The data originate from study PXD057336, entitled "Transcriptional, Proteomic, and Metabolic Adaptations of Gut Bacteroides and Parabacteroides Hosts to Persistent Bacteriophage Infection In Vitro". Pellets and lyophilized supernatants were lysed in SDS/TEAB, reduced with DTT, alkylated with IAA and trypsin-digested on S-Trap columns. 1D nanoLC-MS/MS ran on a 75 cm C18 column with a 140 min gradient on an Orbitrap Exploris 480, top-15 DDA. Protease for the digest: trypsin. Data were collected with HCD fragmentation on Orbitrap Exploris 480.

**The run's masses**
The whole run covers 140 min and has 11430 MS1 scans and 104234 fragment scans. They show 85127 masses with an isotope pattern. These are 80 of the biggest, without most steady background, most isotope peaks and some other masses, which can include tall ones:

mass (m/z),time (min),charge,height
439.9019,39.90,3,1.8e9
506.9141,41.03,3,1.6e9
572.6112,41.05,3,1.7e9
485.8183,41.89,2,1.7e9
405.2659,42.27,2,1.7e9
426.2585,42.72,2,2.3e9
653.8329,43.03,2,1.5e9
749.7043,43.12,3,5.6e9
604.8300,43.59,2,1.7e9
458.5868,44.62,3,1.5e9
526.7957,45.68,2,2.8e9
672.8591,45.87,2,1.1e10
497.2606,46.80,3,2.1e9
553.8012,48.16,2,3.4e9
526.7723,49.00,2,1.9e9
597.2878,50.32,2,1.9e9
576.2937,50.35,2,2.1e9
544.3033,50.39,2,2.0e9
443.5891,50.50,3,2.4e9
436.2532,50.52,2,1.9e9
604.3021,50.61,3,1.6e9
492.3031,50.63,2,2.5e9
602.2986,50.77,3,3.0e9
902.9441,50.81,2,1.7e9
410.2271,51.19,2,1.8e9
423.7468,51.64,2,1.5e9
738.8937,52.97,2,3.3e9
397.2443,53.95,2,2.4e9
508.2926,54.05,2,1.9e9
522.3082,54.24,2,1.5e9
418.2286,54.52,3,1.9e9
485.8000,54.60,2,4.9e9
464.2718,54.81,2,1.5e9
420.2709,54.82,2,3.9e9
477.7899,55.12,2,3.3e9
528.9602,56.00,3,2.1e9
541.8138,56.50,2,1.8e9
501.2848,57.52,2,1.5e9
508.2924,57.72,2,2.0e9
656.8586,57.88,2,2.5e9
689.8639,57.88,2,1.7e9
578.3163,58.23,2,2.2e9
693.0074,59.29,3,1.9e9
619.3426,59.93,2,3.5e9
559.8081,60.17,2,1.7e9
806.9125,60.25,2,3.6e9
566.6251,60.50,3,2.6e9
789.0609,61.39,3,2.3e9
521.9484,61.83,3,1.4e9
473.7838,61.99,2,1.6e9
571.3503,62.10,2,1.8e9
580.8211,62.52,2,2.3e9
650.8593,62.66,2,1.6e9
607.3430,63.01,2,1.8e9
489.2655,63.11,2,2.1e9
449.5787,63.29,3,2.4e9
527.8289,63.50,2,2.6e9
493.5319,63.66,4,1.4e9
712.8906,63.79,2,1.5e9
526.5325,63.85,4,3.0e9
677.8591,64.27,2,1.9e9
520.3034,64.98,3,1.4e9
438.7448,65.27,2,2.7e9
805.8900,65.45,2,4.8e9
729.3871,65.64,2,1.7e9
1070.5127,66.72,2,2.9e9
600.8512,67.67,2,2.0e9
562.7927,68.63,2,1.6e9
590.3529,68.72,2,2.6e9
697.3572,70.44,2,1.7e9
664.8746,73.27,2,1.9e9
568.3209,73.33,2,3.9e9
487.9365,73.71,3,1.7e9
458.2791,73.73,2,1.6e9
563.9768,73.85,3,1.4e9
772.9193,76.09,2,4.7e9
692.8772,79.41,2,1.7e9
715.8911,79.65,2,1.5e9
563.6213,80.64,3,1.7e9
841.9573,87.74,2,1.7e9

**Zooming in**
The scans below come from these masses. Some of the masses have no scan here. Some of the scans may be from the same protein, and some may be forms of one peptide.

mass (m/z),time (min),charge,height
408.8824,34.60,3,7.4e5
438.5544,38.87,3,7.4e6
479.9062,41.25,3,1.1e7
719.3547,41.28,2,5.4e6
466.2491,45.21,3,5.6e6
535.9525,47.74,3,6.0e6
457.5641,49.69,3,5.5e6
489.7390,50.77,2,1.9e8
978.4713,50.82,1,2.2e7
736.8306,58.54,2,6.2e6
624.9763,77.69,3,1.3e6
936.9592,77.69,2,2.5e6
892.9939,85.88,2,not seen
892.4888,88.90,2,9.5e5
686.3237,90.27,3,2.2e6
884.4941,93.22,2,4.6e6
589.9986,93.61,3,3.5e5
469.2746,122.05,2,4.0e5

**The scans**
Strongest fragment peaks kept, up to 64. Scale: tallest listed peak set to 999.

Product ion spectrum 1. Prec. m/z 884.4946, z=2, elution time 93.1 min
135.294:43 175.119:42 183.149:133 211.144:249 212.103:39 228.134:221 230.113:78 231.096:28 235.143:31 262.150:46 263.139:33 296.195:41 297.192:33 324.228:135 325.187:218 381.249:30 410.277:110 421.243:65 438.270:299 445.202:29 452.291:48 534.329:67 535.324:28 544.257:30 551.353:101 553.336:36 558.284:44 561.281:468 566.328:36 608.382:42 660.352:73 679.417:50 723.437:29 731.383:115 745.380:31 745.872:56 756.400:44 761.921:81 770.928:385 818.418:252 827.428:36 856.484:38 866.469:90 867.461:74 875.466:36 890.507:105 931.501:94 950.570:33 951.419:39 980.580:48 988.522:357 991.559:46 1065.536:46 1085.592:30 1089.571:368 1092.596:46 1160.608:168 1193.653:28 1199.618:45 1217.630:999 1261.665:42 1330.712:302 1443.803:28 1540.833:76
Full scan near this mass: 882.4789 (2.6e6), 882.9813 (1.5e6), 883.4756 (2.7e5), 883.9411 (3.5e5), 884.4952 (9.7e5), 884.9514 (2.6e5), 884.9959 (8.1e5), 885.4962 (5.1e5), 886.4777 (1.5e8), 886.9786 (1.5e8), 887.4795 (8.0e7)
ID: INPLIGATGLSAVPMASR
Assignment confidence: 0.99
From: Sodium ion-translocating decarboxylase, beta subunit (HMPREF2531_00478, A0A139LU81, Bacteroides intestinalis)
Peak labels:
m/z 1217.630: y13
m/z 561.281: y5
m/z 770.928: y16++
m/z 1089.571: y11
m/z 988.522: y10
m/z 1330.712: y14
m/z 438.270: b4
m/z 818.418: y8
m/z 211.144: int. PL
m/z 228.134: b2
m/z 325.187: b3
m/z 1160.608: y12
m/z 324.228: int. PLI
m/z 183.149: int. PL-CO
m/z 731.383: y7
m/z 410.277: a4
m/z 551.353: b5
m/z 931.501: y9
m/z 761.921: y16-H2O++
m/z 230.113: int. GAT
m/z 660.352: y6
m/z 534.329: b5-NH3
m/z 421.243: b4-NH3
m/z 679.417: b7
m/z 262.150: y2
m/z 1199.618: y13-H2O
m/z 175.119: y1
m/z 608.382: b6
m/z 212.103: int. NP
m/z 553.336: int. PLIGAT
m/z 950.570: b10
m/z 297.192: a3
m/z 381.249: int. PLIG
m/z 544.257: y5-NH3
m/z 1443.803: y15

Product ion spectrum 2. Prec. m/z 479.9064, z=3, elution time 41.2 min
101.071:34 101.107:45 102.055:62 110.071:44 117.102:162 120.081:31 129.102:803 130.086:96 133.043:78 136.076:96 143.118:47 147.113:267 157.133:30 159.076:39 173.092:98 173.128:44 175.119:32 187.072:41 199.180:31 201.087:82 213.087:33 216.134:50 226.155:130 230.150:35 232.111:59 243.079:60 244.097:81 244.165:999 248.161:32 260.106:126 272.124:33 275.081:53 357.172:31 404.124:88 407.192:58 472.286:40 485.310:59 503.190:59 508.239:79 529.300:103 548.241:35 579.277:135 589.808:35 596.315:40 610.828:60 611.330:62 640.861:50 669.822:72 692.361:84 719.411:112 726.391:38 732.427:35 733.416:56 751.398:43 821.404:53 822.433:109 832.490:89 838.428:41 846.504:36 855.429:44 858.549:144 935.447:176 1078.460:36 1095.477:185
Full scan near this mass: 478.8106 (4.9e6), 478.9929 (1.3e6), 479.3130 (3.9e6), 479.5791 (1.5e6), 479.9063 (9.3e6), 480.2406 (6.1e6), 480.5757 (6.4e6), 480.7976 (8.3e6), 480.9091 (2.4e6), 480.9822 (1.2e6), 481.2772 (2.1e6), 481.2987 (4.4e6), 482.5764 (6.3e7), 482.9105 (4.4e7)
ID: VC(cam)NEIATKYDPK
Assignment confidence: 0.99
From: Sodium ion-translocating decarboxylase, beta subunit (HMPREF2531_00478, A0A139LU81, Bacteroides intestinalis)
Peak labels:
m/z 244.165: y2
m/z 129.102: y1-H2O
m/z 147.113: y1
m/z 226.155: y2-H2O
m/z 260.106: b2
m/z 822.433: y7
m/z 130.086: y1-NH3
m/z 136.076: imm(Y)
m/z 404.124: int. C(cam)NE
m/z 508.239: int. TKYD
m/z 133.043: imm(C(cam))
m/z 669.822: y11++
m/z 102.055: imm(E)
m/z 503.190: b4
m/z 232.111: a2
m/z 407.192: int. KYD
m/z 101.107: imm(K)
m/z 751.398: y6
m/z 589.808: y10++

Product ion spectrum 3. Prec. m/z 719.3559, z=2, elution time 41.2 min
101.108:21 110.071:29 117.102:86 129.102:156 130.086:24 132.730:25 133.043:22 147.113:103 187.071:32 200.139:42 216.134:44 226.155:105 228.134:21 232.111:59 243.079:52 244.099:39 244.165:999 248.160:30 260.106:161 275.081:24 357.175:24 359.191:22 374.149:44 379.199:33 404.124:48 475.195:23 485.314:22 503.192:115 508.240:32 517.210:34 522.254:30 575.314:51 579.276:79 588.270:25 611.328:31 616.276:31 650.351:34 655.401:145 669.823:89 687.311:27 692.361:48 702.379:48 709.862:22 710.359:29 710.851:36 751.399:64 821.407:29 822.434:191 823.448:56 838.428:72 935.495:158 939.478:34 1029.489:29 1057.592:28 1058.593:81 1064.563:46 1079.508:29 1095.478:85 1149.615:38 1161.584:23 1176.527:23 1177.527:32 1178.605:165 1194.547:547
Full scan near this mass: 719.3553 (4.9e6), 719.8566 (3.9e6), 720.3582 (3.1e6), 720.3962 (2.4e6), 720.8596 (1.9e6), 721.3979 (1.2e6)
The same neutral mass as scan 2, at another charge and at about the same time. The peaks in common include that scan's b2, b4, y1, y2, y6, y7 and y11++.
ID: VC(cam)NEIATKYDPK
Assignment confidence: 0.99
From: Sodium ion-translocating decarboxylase, beta subunit (HMPREF2531_00478, A0A139LU81, Bacteroides intestinalis)
Peak labels:
m/z 244.165: y2
m/z 1194.547: b10
m/z 822.434: y7
m/z 1178.605: y10
m/z 260.106: b2
m/z 129.102: y1-H2O
m/z 503.192: b4
m/z 226.155: y2-H2O
m/z 147.113: y1
m/z 669.823: y11++
m/z 751.399: y6
m/z 232.111: a2
m/z 404.124: int. C(cam)NE
m/z 1064.563: y9
m/z 374.149: b3
m/z 650.351: y5
m/z 517.210: int. C(cam)NEI
m/z 508.240: int. TKYD
m/z 1177.527: b10-NH3
m/z 616.276: b5
m/z 522.254: y4
m/z 1079.508: b9
m/z 687.311: b6
m/z 275.081: int. C(cam)N
m/z 130.086: y1-NH3
m/z 357.175: int. NEI
m/z 475.195: a4
m/z 1161.584: y10-NH3
m/z 1176.527: b10-H2O
m/z 133.043: imm(C(cam))
m/z 359.191: y3
m/z 101.108: imm(K)

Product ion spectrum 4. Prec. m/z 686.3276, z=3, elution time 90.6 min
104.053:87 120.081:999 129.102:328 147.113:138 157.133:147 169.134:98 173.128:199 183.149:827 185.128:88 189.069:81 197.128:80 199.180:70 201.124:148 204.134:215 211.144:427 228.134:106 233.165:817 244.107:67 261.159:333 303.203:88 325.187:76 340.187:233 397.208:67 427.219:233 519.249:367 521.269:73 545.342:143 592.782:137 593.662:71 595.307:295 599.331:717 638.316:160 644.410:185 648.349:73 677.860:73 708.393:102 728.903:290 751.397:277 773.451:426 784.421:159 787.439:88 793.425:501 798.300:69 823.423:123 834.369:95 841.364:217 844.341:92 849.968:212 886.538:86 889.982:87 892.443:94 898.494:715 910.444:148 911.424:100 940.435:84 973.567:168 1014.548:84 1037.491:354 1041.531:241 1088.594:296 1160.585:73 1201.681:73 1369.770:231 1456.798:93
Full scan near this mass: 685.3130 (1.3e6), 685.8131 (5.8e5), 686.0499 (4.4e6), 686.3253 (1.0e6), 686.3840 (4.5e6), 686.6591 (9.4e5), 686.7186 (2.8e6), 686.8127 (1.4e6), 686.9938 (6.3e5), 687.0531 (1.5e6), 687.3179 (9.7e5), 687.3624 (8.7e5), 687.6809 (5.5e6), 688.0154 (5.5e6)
ID: MKPDADADFDSLLDAAAYK
Assignment confidence: 0.60
From: Glycine cleavage system H protein (gcvH, A0A139L1T6, Bacteroides intestinalis), if the peptide is right
Peak labels:
m/z 120.081: imm(F)
m/z 129.102: y1-H2O
m/z 751.397: y7
m/z 638.316: y6
m/z 147.113: y1
m/z 844.341: b8
m/z 104.053: imm(M)
Probably mixed in: IFPIESPAIDSIEVNKVGK (3+), giving y2 204.134, b2 261.159, y3 303.203, y5 545.342, y6 644.410, y7 773.451, b7 784.421, y8 886.538, y9 973.567, y10 1088.594, y11 1201.681, y13 1369.770, y14 1456.798

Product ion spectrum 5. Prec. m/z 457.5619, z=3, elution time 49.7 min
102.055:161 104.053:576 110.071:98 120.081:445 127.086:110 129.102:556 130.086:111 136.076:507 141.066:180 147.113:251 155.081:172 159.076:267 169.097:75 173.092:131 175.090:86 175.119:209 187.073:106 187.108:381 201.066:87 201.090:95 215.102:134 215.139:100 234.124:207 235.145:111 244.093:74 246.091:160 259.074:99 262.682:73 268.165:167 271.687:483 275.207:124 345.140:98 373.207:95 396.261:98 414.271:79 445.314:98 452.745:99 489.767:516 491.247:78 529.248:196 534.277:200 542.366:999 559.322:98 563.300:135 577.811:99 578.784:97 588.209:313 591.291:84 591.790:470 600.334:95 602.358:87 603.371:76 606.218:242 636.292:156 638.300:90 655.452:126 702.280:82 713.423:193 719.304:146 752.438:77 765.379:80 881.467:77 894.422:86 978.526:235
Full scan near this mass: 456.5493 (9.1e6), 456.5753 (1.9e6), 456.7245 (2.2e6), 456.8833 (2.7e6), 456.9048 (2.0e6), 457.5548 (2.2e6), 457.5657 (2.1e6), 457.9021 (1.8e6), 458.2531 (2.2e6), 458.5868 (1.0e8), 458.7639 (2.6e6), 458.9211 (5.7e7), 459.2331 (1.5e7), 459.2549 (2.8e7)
ID: MNFPENVKYTK
Assignment confidence: 0.99
From: Glycine cleavage system H protein (gcvH, A0A139L1T6, Bacteroides intestinalis)
Peak labels:
m/z 104.053: imm(M)
m/z 129.102: y1-H2O
m/z 489.767: y8++
m/z 136.076: imm(Y)
m/z 120.081: imm(F)
m/z 147.113: y1
m/z 978.526: y8
m/z 102.055: imm(E)
m/z 246.091: b2
m/z 563.300: y9++
m/z 130.086: y1-NH3
m/z 881.467: y7

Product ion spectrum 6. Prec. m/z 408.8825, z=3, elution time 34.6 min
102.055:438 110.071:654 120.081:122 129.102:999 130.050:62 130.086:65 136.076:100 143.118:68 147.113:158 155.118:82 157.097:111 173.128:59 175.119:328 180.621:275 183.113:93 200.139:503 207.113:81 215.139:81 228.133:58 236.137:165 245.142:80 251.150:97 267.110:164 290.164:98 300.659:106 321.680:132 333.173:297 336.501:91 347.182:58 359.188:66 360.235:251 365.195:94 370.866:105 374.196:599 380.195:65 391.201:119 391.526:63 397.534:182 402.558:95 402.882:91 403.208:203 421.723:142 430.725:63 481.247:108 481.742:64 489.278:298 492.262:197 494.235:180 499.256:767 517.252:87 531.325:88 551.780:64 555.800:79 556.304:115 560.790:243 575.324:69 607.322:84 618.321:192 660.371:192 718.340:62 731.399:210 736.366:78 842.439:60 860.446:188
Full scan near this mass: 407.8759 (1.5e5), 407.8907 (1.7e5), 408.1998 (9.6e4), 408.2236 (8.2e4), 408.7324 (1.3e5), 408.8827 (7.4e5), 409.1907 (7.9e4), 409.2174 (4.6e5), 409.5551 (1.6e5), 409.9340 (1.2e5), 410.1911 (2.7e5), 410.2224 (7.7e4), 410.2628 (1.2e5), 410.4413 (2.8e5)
ID: NLHEIEEGKR
Assignment confidence: 0.99
From: 2-iminoacetate synthase (thiH_2, A0A6N2UXP3, Bacteroides intestinalis)
Peak labels:
m/z 499.256: y8++
m/z 110.071: imm(H)
m/z 200.139: a2
m/z 102.055: imm(E)
m/z 175.119: y1
m/z 489.278: y4
m/z 333.173: y8+++
m/z 180.621: y3++
m/z 360.235: y3
m/z 731.399: y6
m/z 403.208: parent-NH3+++
m/z 618.321: y5
m/z 860.446: y7
m/z 494.235: b4
m/z 236.137: y4-H2O++
m/z 267.110: int. HE
m/z 421.723: y7-H2O++
m/z 300.659: y5-H2O++
m/z 370.866: y9+++
m/z 251.150: int. LH
m/z 365.195: b3
m/z 402.882: parent-H2O+++
m/z 517.252: b9-NH3++
m/z 607.322: b5
m/z 245.142: y4++
m/z 555.800: y9++
m/z 736.366: b6
m/z 380.195: int. LHE
m/z 430.725: y7++
m/z 842.439: y7-H2O
m/z 347.182: b3-H2O
m/z 228.133: b2

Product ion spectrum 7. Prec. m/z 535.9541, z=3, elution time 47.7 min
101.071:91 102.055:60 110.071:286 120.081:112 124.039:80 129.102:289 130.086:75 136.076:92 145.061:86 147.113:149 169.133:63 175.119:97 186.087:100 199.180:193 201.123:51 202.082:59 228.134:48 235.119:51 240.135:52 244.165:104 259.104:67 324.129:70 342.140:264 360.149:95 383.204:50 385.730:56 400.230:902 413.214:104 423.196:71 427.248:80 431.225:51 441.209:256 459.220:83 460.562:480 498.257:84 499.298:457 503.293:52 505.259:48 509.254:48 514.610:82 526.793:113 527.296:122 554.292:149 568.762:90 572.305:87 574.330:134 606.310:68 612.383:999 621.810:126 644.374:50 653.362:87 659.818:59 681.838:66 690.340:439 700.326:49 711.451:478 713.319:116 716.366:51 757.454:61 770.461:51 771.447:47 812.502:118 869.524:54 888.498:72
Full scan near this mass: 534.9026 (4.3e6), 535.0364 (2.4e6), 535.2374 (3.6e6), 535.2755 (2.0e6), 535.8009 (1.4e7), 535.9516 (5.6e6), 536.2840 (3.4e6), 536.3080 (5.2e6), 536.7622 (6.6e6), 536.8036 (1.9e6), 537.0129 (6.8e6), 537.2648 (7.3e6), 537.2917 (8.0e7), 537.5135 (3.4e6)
ID: LIHEEMERIPNPK
Assignment confidence: 0.99
From: 2-iminoacetate synthase (thiH_2, A0A6N2UXP3, Bacteroides intestinalis)
Peak labels:
m/z 460.562: y11+++
m/z 690.340: y11++
m/z 129.102: y1-H2O
m/z 110.071: imm(H)
m/z 199.180: a2
m/z 147.113: y1
m/z 621.810: y10++
m/z 244.165: y2
m/z 498.257: y12+++
m/z 427.248: y7++
m/z 130.086: y1-NH3
m/z 681.838: b11++
m/z 102.055: imm(E)
m/z 228.134: y4++
Probably mixed in: SGGGTVLVPAGR (2+), giving b2 145.061, y1 175.119, b3 202.082, b4 259.104, b5 360.149, y4 400.230, b6 459.220, y5 499.298, b7 572.305, y6 612.383, y7 711.451, y8 812.502, y9 869.524

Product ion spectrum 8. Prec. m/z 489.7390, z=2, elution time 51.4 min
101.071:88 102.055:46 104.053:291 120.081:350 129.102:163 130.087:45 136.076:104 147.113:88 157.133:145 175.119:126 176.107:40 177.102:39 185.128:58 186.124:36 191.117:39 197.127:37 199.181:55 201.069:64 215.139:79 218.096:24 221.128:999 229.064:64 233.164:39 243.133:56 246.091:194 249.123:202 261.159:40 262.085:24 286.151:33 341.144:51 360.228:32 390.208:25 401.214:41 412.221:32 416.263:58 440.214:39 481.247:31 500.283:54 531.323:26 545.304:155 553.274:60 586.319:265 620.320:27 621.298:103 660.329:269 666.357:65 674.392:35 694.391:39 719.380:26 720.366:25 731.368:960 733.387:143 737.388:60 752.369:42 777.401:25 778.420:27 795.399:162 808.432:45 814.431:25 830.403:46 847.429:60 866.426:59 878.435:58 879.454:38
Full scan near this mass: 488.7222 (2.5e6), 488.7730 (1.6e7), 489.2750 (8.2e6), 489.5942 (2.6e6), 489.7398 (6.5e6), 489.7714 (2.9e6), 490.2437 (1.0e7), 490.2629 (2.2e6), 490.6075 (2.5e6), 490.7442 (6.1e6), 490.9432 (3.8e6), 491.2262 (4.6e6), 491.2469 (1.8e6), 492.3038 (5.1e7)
Against scan 5, this peptide measures about 392.20 Da lighter. The peaks in common include that scan's b2 and y1. Shifted by that mass: scan 5's y8 to 586.319 (y5 here).
ID: MNFPENVK
Assignment confidence: 0.99
From: Glycine cleavage system H protein (gcvH, A0A139L1T6, Bacteroides intestinalis)
Peak labels:
m/z 120.081: imm(F)
m/z 104.053: imm(M)
m/z 586.319: y5
m/z 246.091: b2
m/z 129.102: y1-H2O
m/z 733.387: y6
m/z 147.113: y1
m/z 229.064: b2-NH3
m/z 847.429: y7
m/z 341.144: int. PEN
m/z 830.403: y7-NH3
m/z 102.055: imm(E)
m/z 130.087: y1-NH3
m/z 440.214: int. PENV
m/z 360.228: y3
m/z 218.096: a2
Probably mixed in: TFADELQR (2+), giving y1 175.119, b2 249.123, y3 416.263, y4 545.304, y5 660.329, y6 731.368, y7 878.435

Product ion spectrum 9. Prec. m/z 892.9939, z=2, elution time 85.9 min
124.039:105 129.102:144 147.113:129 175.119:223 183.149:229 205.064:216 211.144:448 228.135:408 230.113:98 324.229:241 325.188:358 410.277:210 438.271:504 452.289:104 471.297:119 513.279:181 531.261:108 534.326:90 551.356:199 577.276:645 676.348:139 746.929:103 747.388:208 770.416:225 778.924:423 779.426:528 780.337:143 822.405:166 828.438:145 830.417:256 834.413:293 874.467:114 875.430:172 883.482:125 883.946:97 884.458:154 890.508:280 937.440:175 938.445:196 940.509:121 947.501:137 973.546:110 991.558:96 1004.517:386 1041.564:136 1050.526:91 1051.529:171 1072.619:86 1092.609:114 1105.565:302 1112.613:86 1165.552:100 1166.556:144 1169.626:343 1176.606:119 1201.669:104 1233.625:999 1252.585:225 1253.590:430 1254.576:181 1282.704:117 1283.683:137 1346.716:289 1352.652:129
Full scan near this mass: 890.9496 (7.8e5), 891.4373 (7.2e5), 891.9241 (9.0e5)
ID: INPLIGATGLSAVPM(ox)ASR selected as M+1
Assignment confidence: 0.99
From: Sodium ion-translocating decarboxylase, beta subunit (HMPREF2531_00478, A0A139LU81, Bacteroides intestinalis)
Peak labels:
m/z 1233.625: y13
m/z 577.276: y5
m/z 779.426: y16++ isotope
m/z 438.271: b4
m/z 211.144: int. PL
m/z 778.924: y16++
m/z 228.135: b2
m/z 1004.517: y10
m/z 325.188: b3
m/z 1169.626: y13-CH4SO
m/z 1105.565: y11
m/z 834.413: y8
m/z 1346.716: y14
m/z 324.229: int. PLI
m/z 183.149: int. PL-CO
m/z 770.416: y16-NH3++
m/z 175.119: y1
m/z 410.277: a4
m/z 747.388: y7
m/z 551.356: b5
m/z 513.279: y5-CH4SO
m/z 676.348: y6
m/z 947.501: y9
m/z 1041.564: y11-CH4SO
m/z 883.482: parent-H2O++
m/z 1176.606: y12
m/z 1282.704: y14-CH4SO
m/z 452.289: int. PLIGA
m/z 746.929: y16-CH4SO++
m/z 230.113: int. GAT
m/z 534.326: b5-NH3
m/z 1112.613: y12-CH4SO

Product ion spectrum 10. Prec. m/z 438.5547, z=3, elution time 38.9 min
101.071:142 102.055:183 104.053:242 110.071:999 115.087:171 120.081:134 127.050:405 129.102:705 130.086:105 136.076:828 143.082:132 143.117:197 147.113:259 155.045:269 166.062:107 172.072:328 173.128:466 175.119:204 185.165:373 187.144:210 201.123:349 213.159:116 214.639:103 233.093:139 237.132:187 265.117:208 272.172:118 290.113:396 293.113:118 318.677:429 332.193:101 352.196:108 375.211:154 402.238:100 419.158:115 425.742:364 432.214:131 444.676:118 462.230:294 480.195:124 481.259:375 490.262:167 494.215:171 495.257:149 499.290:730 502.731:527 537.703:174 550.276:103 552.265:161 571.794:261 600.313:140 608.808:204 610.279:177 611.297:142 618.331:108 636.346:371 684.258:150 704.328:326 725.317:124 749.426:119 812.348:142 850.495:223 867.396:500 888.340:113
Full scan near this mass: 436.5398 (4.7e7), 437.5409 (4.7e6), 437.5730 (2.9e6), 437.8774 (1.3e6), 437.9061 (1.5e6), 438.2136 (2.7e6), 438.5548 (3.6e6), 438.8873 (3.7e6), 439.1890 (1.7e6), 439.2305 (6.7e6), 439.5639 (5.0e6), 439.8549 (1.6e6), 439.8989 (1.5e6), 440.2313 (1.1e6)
ID: GNYETLHPTGPK
Assignment confidence: 0.99
From: 2-iminoacetate synthase (thiH_2, A0A6N2UXP3, Bacteroides intestinalis)
Peak labels:
m/z 110.071: imm(H)
m/z 136.076: imm(Y)
m/z 499.290: y5
m/z 129.102: y1-H2O
m/z 318.677: y6++
m/z 481.259: y9-H2O++
m/z 636.346: y6
m/z 425.742: y8++
m/z 172.072: b2
m/z 155.045: b2-NH3
m/z 571.794: y10++
m/z 147.113: y1
m/z 102.055: imm(E)
m/z 490.262: y9++
m/z 749.426: y7
m/z 618.331: y6-H2O
m/z 352.196: int. TLH
m/z 130.086: y1-NH3
m/z 402.238: y4

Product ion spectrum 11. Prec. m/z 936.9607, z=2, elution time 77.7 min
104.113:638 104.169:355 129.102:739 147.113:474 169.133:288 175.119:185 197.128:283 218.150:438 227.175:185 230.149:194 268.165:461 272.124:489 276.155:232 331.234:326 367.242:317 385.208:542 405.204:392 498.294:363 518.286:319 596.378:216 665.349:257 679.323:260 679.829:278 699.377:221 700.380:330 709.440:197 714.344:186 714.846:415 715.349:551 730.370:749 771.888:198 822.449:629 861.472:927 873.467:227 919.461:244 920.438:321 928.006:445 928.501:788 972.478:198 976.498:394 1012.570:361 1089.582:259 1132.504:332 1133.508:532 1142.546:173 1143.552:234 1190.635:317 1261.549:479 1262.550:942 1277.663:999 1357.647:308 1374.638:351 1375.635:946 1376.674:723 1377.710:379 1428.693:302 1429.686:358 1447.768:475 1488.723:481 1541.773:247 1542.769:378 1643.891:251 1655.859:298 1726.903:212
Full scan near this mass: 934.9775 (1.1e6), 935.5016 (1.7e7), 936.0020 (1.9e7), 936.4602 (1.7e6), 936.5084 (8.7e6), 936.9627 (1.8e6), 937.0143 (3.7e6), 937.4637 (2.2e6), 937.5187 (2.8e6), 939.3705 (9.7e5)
ID: EAALLLEC(cam)NQPDLTER selected as M+1
Assignment confidence: 0.85
Peak labels:
m/z 1375.635: y11 isotope
m/z 1262.550: y10 isotope
m/z 730.370: y6
m/z 385.208: b4
m/z 1133.508: y9 isotope
m/z 272.124: b3
m/z 1261.549: y10
m/z 405.204: y3
m/z 498.294: b5
m/z 1374.638: y11
m/z 1132.504: y9
m/z 518.286: y4
m/z 1143.552: b10 isotope
m/z 972.478: y8
m/z 175.119: y1
m/z 1142.546: b10
Probably mixed in: KTPVAVSTIDPVFIEEK (2+), giving y1 147.113, b2 230.149, y2 276.155, b6 596.378, y5 665.349, y7 861.472, y8 976.498, b10 1012.570, y9 1089.582, y10 1190.635, y11 1277.663, y13 1447.768, y15 1643.891

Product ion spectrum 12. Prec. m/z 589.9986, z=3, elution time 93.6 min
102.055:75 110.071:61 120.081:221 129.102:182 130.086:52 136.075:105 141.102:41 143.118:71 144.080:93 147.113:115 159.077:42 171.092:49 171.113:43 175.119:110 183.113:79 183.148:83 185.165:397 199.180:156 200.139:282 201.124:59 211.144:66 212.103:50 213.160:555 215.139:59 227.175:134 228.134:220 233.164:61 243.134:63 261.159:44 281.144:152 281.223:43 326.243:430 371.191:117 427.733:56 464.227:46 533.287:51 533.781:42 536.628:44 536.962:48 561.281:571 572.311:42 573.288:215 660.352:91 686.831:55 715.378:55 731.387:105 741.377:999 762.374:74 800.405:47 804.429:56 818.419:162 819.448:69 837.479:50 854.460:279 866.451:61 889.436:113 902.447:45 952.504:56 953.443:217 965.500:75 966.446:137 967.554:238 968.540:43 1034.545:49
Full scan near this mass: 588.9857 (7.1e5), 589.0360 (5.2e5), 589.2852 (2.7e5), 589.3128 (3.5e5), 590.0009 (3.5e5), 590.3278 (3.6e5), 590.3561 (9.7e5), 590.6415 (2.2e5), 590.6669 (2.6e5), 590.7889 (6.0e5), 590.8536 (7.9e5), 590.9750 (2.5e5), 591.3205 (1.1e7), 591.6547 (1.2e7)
Same neutral mass as scan 1, in a different charge state. Shared peaks include that scan's b2, y1, y5, y6, y7 and y8.
ID: INPLIGATGLSAVPMASR
Assignment confidence: 0.90
From: Sodium ion-translocating decarboxylase, beta subunit (HMPREF2531_00478, A0A139LU81, Bacteroides intestinalis)
Peak labels:
m/z 561.281: y5
m/z 200.139: a2
m/z 228.134: b2
m/z 818.419: y8
m/z 281.144: y5++
m/z 175.119: y1
m/z 731.387: y7
m/z 660.352: y6
m/z 837.479: b9
m/z 800.405: y8-H2O
m/z 464.227: y4
Probably mixed in: VLILPAPAEEK (2+), giving y1 147.113, b2 213.160, b3 326.243, y5 573.288, y7 741.377, y8 854.460

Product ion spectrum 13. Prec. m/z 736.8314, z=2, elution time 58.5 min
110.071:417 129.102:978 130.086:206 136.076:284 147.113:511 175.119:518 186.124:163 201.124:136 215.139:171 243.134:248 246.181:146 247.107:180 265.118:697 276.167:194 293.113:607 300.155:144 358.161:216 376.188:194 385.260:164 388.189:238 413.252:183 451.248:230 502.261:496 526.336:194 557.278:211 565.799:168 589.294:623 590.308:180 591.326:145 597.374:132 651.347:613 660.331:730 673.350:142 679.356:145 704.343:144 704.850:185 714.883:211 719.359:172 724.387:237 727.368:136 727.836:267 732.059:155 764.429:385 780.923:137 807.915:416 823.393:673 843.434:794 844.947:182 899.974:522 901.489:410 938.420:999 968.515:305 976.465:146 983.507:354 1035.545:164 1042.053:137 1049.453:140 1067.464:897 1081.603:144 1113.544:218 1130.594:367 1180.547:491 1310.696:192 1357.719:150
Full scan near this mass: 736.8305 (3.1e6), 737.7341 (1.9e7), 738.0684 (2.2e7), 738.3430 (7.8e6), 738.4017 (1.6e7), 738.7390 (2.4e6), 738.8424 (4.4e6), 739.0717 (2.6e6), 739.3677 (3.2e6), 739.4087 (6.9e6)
ID: EYLEDYASPETR
Assignment confidence: 0.99
From: 2-iminoacetate synthase (thiH_2, A0A6N2UXP3, Bacteroides intestinalis)
Peak labels:
m/z 938.420: y8
m/z 1067.464: y9
m/z 660.331: y6
m/z 265.118: a2
m/z 823.393: y7
m/z 589.294: y5
m/z 293.113: b2
m/z 175.119: y1
m/z 502.261: y4
m/z 1180.547: y10
m/z 136.076: imm(Y)
m/z 388.189: b3-H2O
m/z 358.161: int. LED
m/z 276.167: y2
m/z 1049.453: y9-H2O
Probably mixed in: KANVIAGEAGGITQHIGAYNVK (3+), giving y1 147.113, y2 246.181, b4 413.252, b5 526.336, b6 597.374, y6 651.347, y7 764.429, y8 901.489, b11 968.515, b12 1081.603, y10 1130.594, y13 1357.719

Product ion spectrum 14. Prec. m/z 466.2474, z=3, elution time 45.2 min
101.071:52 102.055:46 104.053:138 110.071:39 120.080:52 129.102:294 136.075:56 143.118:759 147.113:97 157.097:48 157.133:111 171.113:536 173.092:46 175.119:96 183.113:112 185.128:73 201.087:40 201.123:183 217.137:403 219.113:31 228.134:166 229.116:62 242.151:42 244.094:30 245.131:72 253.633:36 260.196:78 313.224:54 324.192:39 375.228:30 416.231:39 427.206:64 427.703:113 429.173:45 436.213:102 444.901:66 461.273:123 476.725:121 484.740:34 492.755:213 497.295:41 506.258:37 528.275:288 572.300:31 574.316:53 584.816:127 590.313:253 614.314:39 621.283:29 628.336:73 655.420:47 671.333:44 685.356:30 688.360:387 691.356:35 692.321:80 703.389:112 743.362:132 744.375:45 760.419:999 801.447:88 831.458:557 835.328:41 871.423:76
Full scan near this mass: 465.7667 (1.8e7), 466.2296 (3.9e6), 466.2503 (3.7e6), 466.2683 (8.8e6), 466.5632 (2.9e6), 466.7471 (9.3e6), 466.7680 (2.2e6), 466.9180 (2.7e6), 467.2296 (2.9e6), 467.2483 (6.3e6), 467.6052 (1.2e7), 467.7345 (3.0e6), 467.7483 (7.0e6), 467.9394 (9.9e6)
ID: EVIALQDMGHKR
Assignment confidence: 0.90
From: 2-iminoacetate synthase (thiH_2, A0A6N2UXP3, Bacteroides intestinalis)
Peak labels:
m/z 528.275: y9++
m/z 492.755: y8++
m/z 201.123: a2
m/z 104.053: imm(M)
m/z 743.362: y6
m/z 584.816: y10++
m/z 427.703: y7-NH3++
m/z 436.213: y7++
m/z 175.119: y1
m/z 871.423: y7
m/z 628.336: y5
m/z 427.206: y7-H2O++
m/z 229.116: b2
m/z 101.071: imm(Q)
m/z 102.055: a1
m/z 497.295: y4
m/z 110.071: imm(H)
m/z 324.192: b3-H2O
Probably mixed in: VAGLESNIK (2+), giving y1 147.113, b2 171.113, b3 228.134, y2 260.196, y4 461.273, y5 590.313, b7 671.333, y7 760.419, y8 831.458

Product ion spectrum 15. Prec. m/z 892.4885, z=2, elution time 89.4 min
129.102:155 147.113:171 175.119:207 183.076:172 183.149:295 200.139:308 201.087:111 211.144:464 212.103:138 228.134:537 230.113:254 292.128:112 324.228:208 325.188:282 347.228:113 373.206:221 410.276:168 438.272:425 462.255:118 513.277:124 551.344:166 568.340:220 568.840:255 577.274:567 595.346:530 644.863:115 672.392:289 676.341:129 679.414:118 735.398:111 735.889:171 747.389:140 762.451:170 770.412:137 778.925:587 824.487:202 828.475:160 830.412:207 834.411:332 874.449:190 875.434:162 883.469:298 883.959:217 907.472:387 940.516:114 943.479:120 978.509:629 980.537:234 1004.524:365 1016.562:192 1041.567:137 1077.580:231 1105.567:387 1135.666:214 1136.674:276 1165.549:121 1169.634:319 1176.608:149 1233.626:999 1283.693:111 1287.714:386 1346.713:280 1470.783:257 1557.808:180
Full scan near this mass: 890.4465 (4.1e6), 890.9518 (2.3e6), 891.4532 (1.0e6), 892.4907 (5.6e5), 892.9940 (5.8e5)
Compared with scan 1, the neutral mass is about 15.99 Da heavier. Shared peaks include that scan's b2, b3, b4, b7 and y1. Shifted by that mass: scan 1's y5 to 577.274, y6 to 676.341, y8 to 834.411, y10 to 1004.524, y11 to 1105.567.
ID: INPLIGATGLSAVPM(ox)ASR
Assignment confidence: 0.99
From: Sodium ion-translocating decarboxylase, beta subunit (HMPREF2531_00478, A0A139LU81, Bacteroides intestinalis)
Peak labels:
m/z 1233.626: y13
m/z 778.925: y16++
m/z 577.274: y5
m/z 228.134: b2
m/z 211.144: int. PL
m/z 438.272: b4
m/z 1105.567: y11
m/z 1287.714: b14-NH3
m/z 1004.524: y10
m/z 834.411: y8
m/z 1169.634: y13-CH4SO
m/z 200.139: a2
m/z 183.149: int. PL-CO
m/z 325.188: b3
m/z 1346.713: y14
m/z 230.113: int. GAT
m/z 324.228: int. PLI
m/z 175.119: y1
m/z 762.451: b8-H2O
m/z 410.276: a4
m/z 1176.608: y12
m/z 747.389: y7
m/z 212.103: int. NP
m/z 770.412: y16-NH3++
m/z 1041.567: y11-CH4SO
m/z 676.341: y6
m/z 513.277: y5-CH4SO
m/z 679.414: b7
m/z 940.516: y10-CH4SO

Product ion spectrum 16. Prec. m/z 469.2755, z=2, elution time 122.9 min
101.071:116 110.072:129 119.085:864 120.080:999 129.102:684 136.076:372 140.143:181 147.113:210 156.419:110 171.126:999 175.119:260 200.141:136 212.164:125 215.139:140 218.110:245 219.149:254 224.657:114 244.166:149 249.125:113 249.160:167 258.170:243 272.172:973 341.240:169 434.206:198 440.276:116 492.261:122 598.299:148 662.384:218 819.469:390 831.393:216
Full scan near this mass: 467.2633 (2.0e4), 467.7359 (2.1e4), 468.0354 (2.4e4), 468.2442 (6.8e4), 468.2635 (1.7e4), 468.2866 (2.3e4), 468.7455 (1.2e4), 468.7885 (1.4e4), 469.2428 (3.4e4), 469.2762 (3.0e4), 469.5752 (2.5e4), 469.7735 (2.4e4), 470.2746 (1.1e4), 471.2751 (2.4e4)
ID: no peptide assigned

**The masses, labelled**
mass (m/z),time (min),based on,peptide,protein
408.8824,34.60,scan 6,NLHEIEEGKR,2-iminoacetate synthase (A0A6N2UXP3)
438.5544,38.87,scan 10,GNYETLHPTGPK,2-iminoacetate synthase (A0A6N2UXP3)
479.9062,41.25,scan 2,VC(cam)NEIATKYDPK,"Sodium ion-translocating decarboxylase, beta subunit (A0A139LU81)"
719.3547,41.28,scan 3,VC(cam)NEIATKYDPK,"Sodium ion-translocating decarboxylase, beta subunit (A0A139LU81)"
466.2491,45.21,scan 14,EVIALQDMGHKR,2-iminoacetate synthase (A0A6N2UXP3)
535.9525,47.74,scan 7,LIHEEMERIPNPK,2-iminoacetate synthase (A0A6N2UXP3)
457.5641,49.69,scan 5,MNFPENVKYTK,gcvH
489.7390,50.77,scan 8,MNFPENVK,gcvH
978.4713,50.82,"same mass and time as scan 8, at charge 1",MNFPENVK,gcvH
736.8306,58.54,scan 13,EYLEDYASPETR,2-iminoacetate synthase (A0A6N2UXP3)
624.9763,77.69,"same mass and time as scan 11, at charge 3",EAALLLEC(cam)NQPDLTER selected as M+1,-
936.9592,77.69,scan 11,EAALLLEC(cam)NQPDLTER selected as M+1,-
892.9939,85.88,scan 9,INPLIGATGLSAVPM(ox)ASR selected as M+1,"Sodium ion-translocating decarboxylase, beta subunit (A0A139LU81)"
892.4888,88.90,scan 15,INPLIGATGLSAVPM(ox)ASR,"Sodium ion-translocating decarboxylase, beta subunit (A0A139LU81)"
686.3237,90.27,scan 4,MKPDADADFDSLLDAAAYK (uncertain),"gcvH, if the peptide is right"
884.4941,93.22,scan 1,INPLIGATGLSAVPMASR,"Sodium ion-translocating decarboxylase, beta subunit (A0A139LU81)"
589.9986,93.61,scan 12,INPLIGATGLSAVPMASR,"Sodium ion-translocating decarboxylase, beta subunit (A0A139LU81)"
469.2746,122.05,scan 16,not assigned,-

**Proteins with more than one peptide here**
- Scans 1, 2, 3, 9, 12 and 15: 2 peptides of Sodium ion-translocating decarboxylase, beta subunit (HMPREF2531_00478, A0A139LU81, Bacteroides intestinalis). These scans cover residues 352-381 of its 411 residues.
- Scans 5 and 8: 2 peptides of Glycine cleavage system H protein (gcvH, A0A139L1T6, Bacteroides intestinalis). These scans cover residues 3-13 of its 128 residues. Scan 4 may belong here too.
- Scans 6, 7, 10, 13 and 14: 5 peptides of 2-iminoacetate synthase (thiH_2, A0A6N2UXP3, Bacteroides intestinalis). These scans cover residues 125-136, 206-217, 422-433, 439-451 and 459-468 of its 472 residues.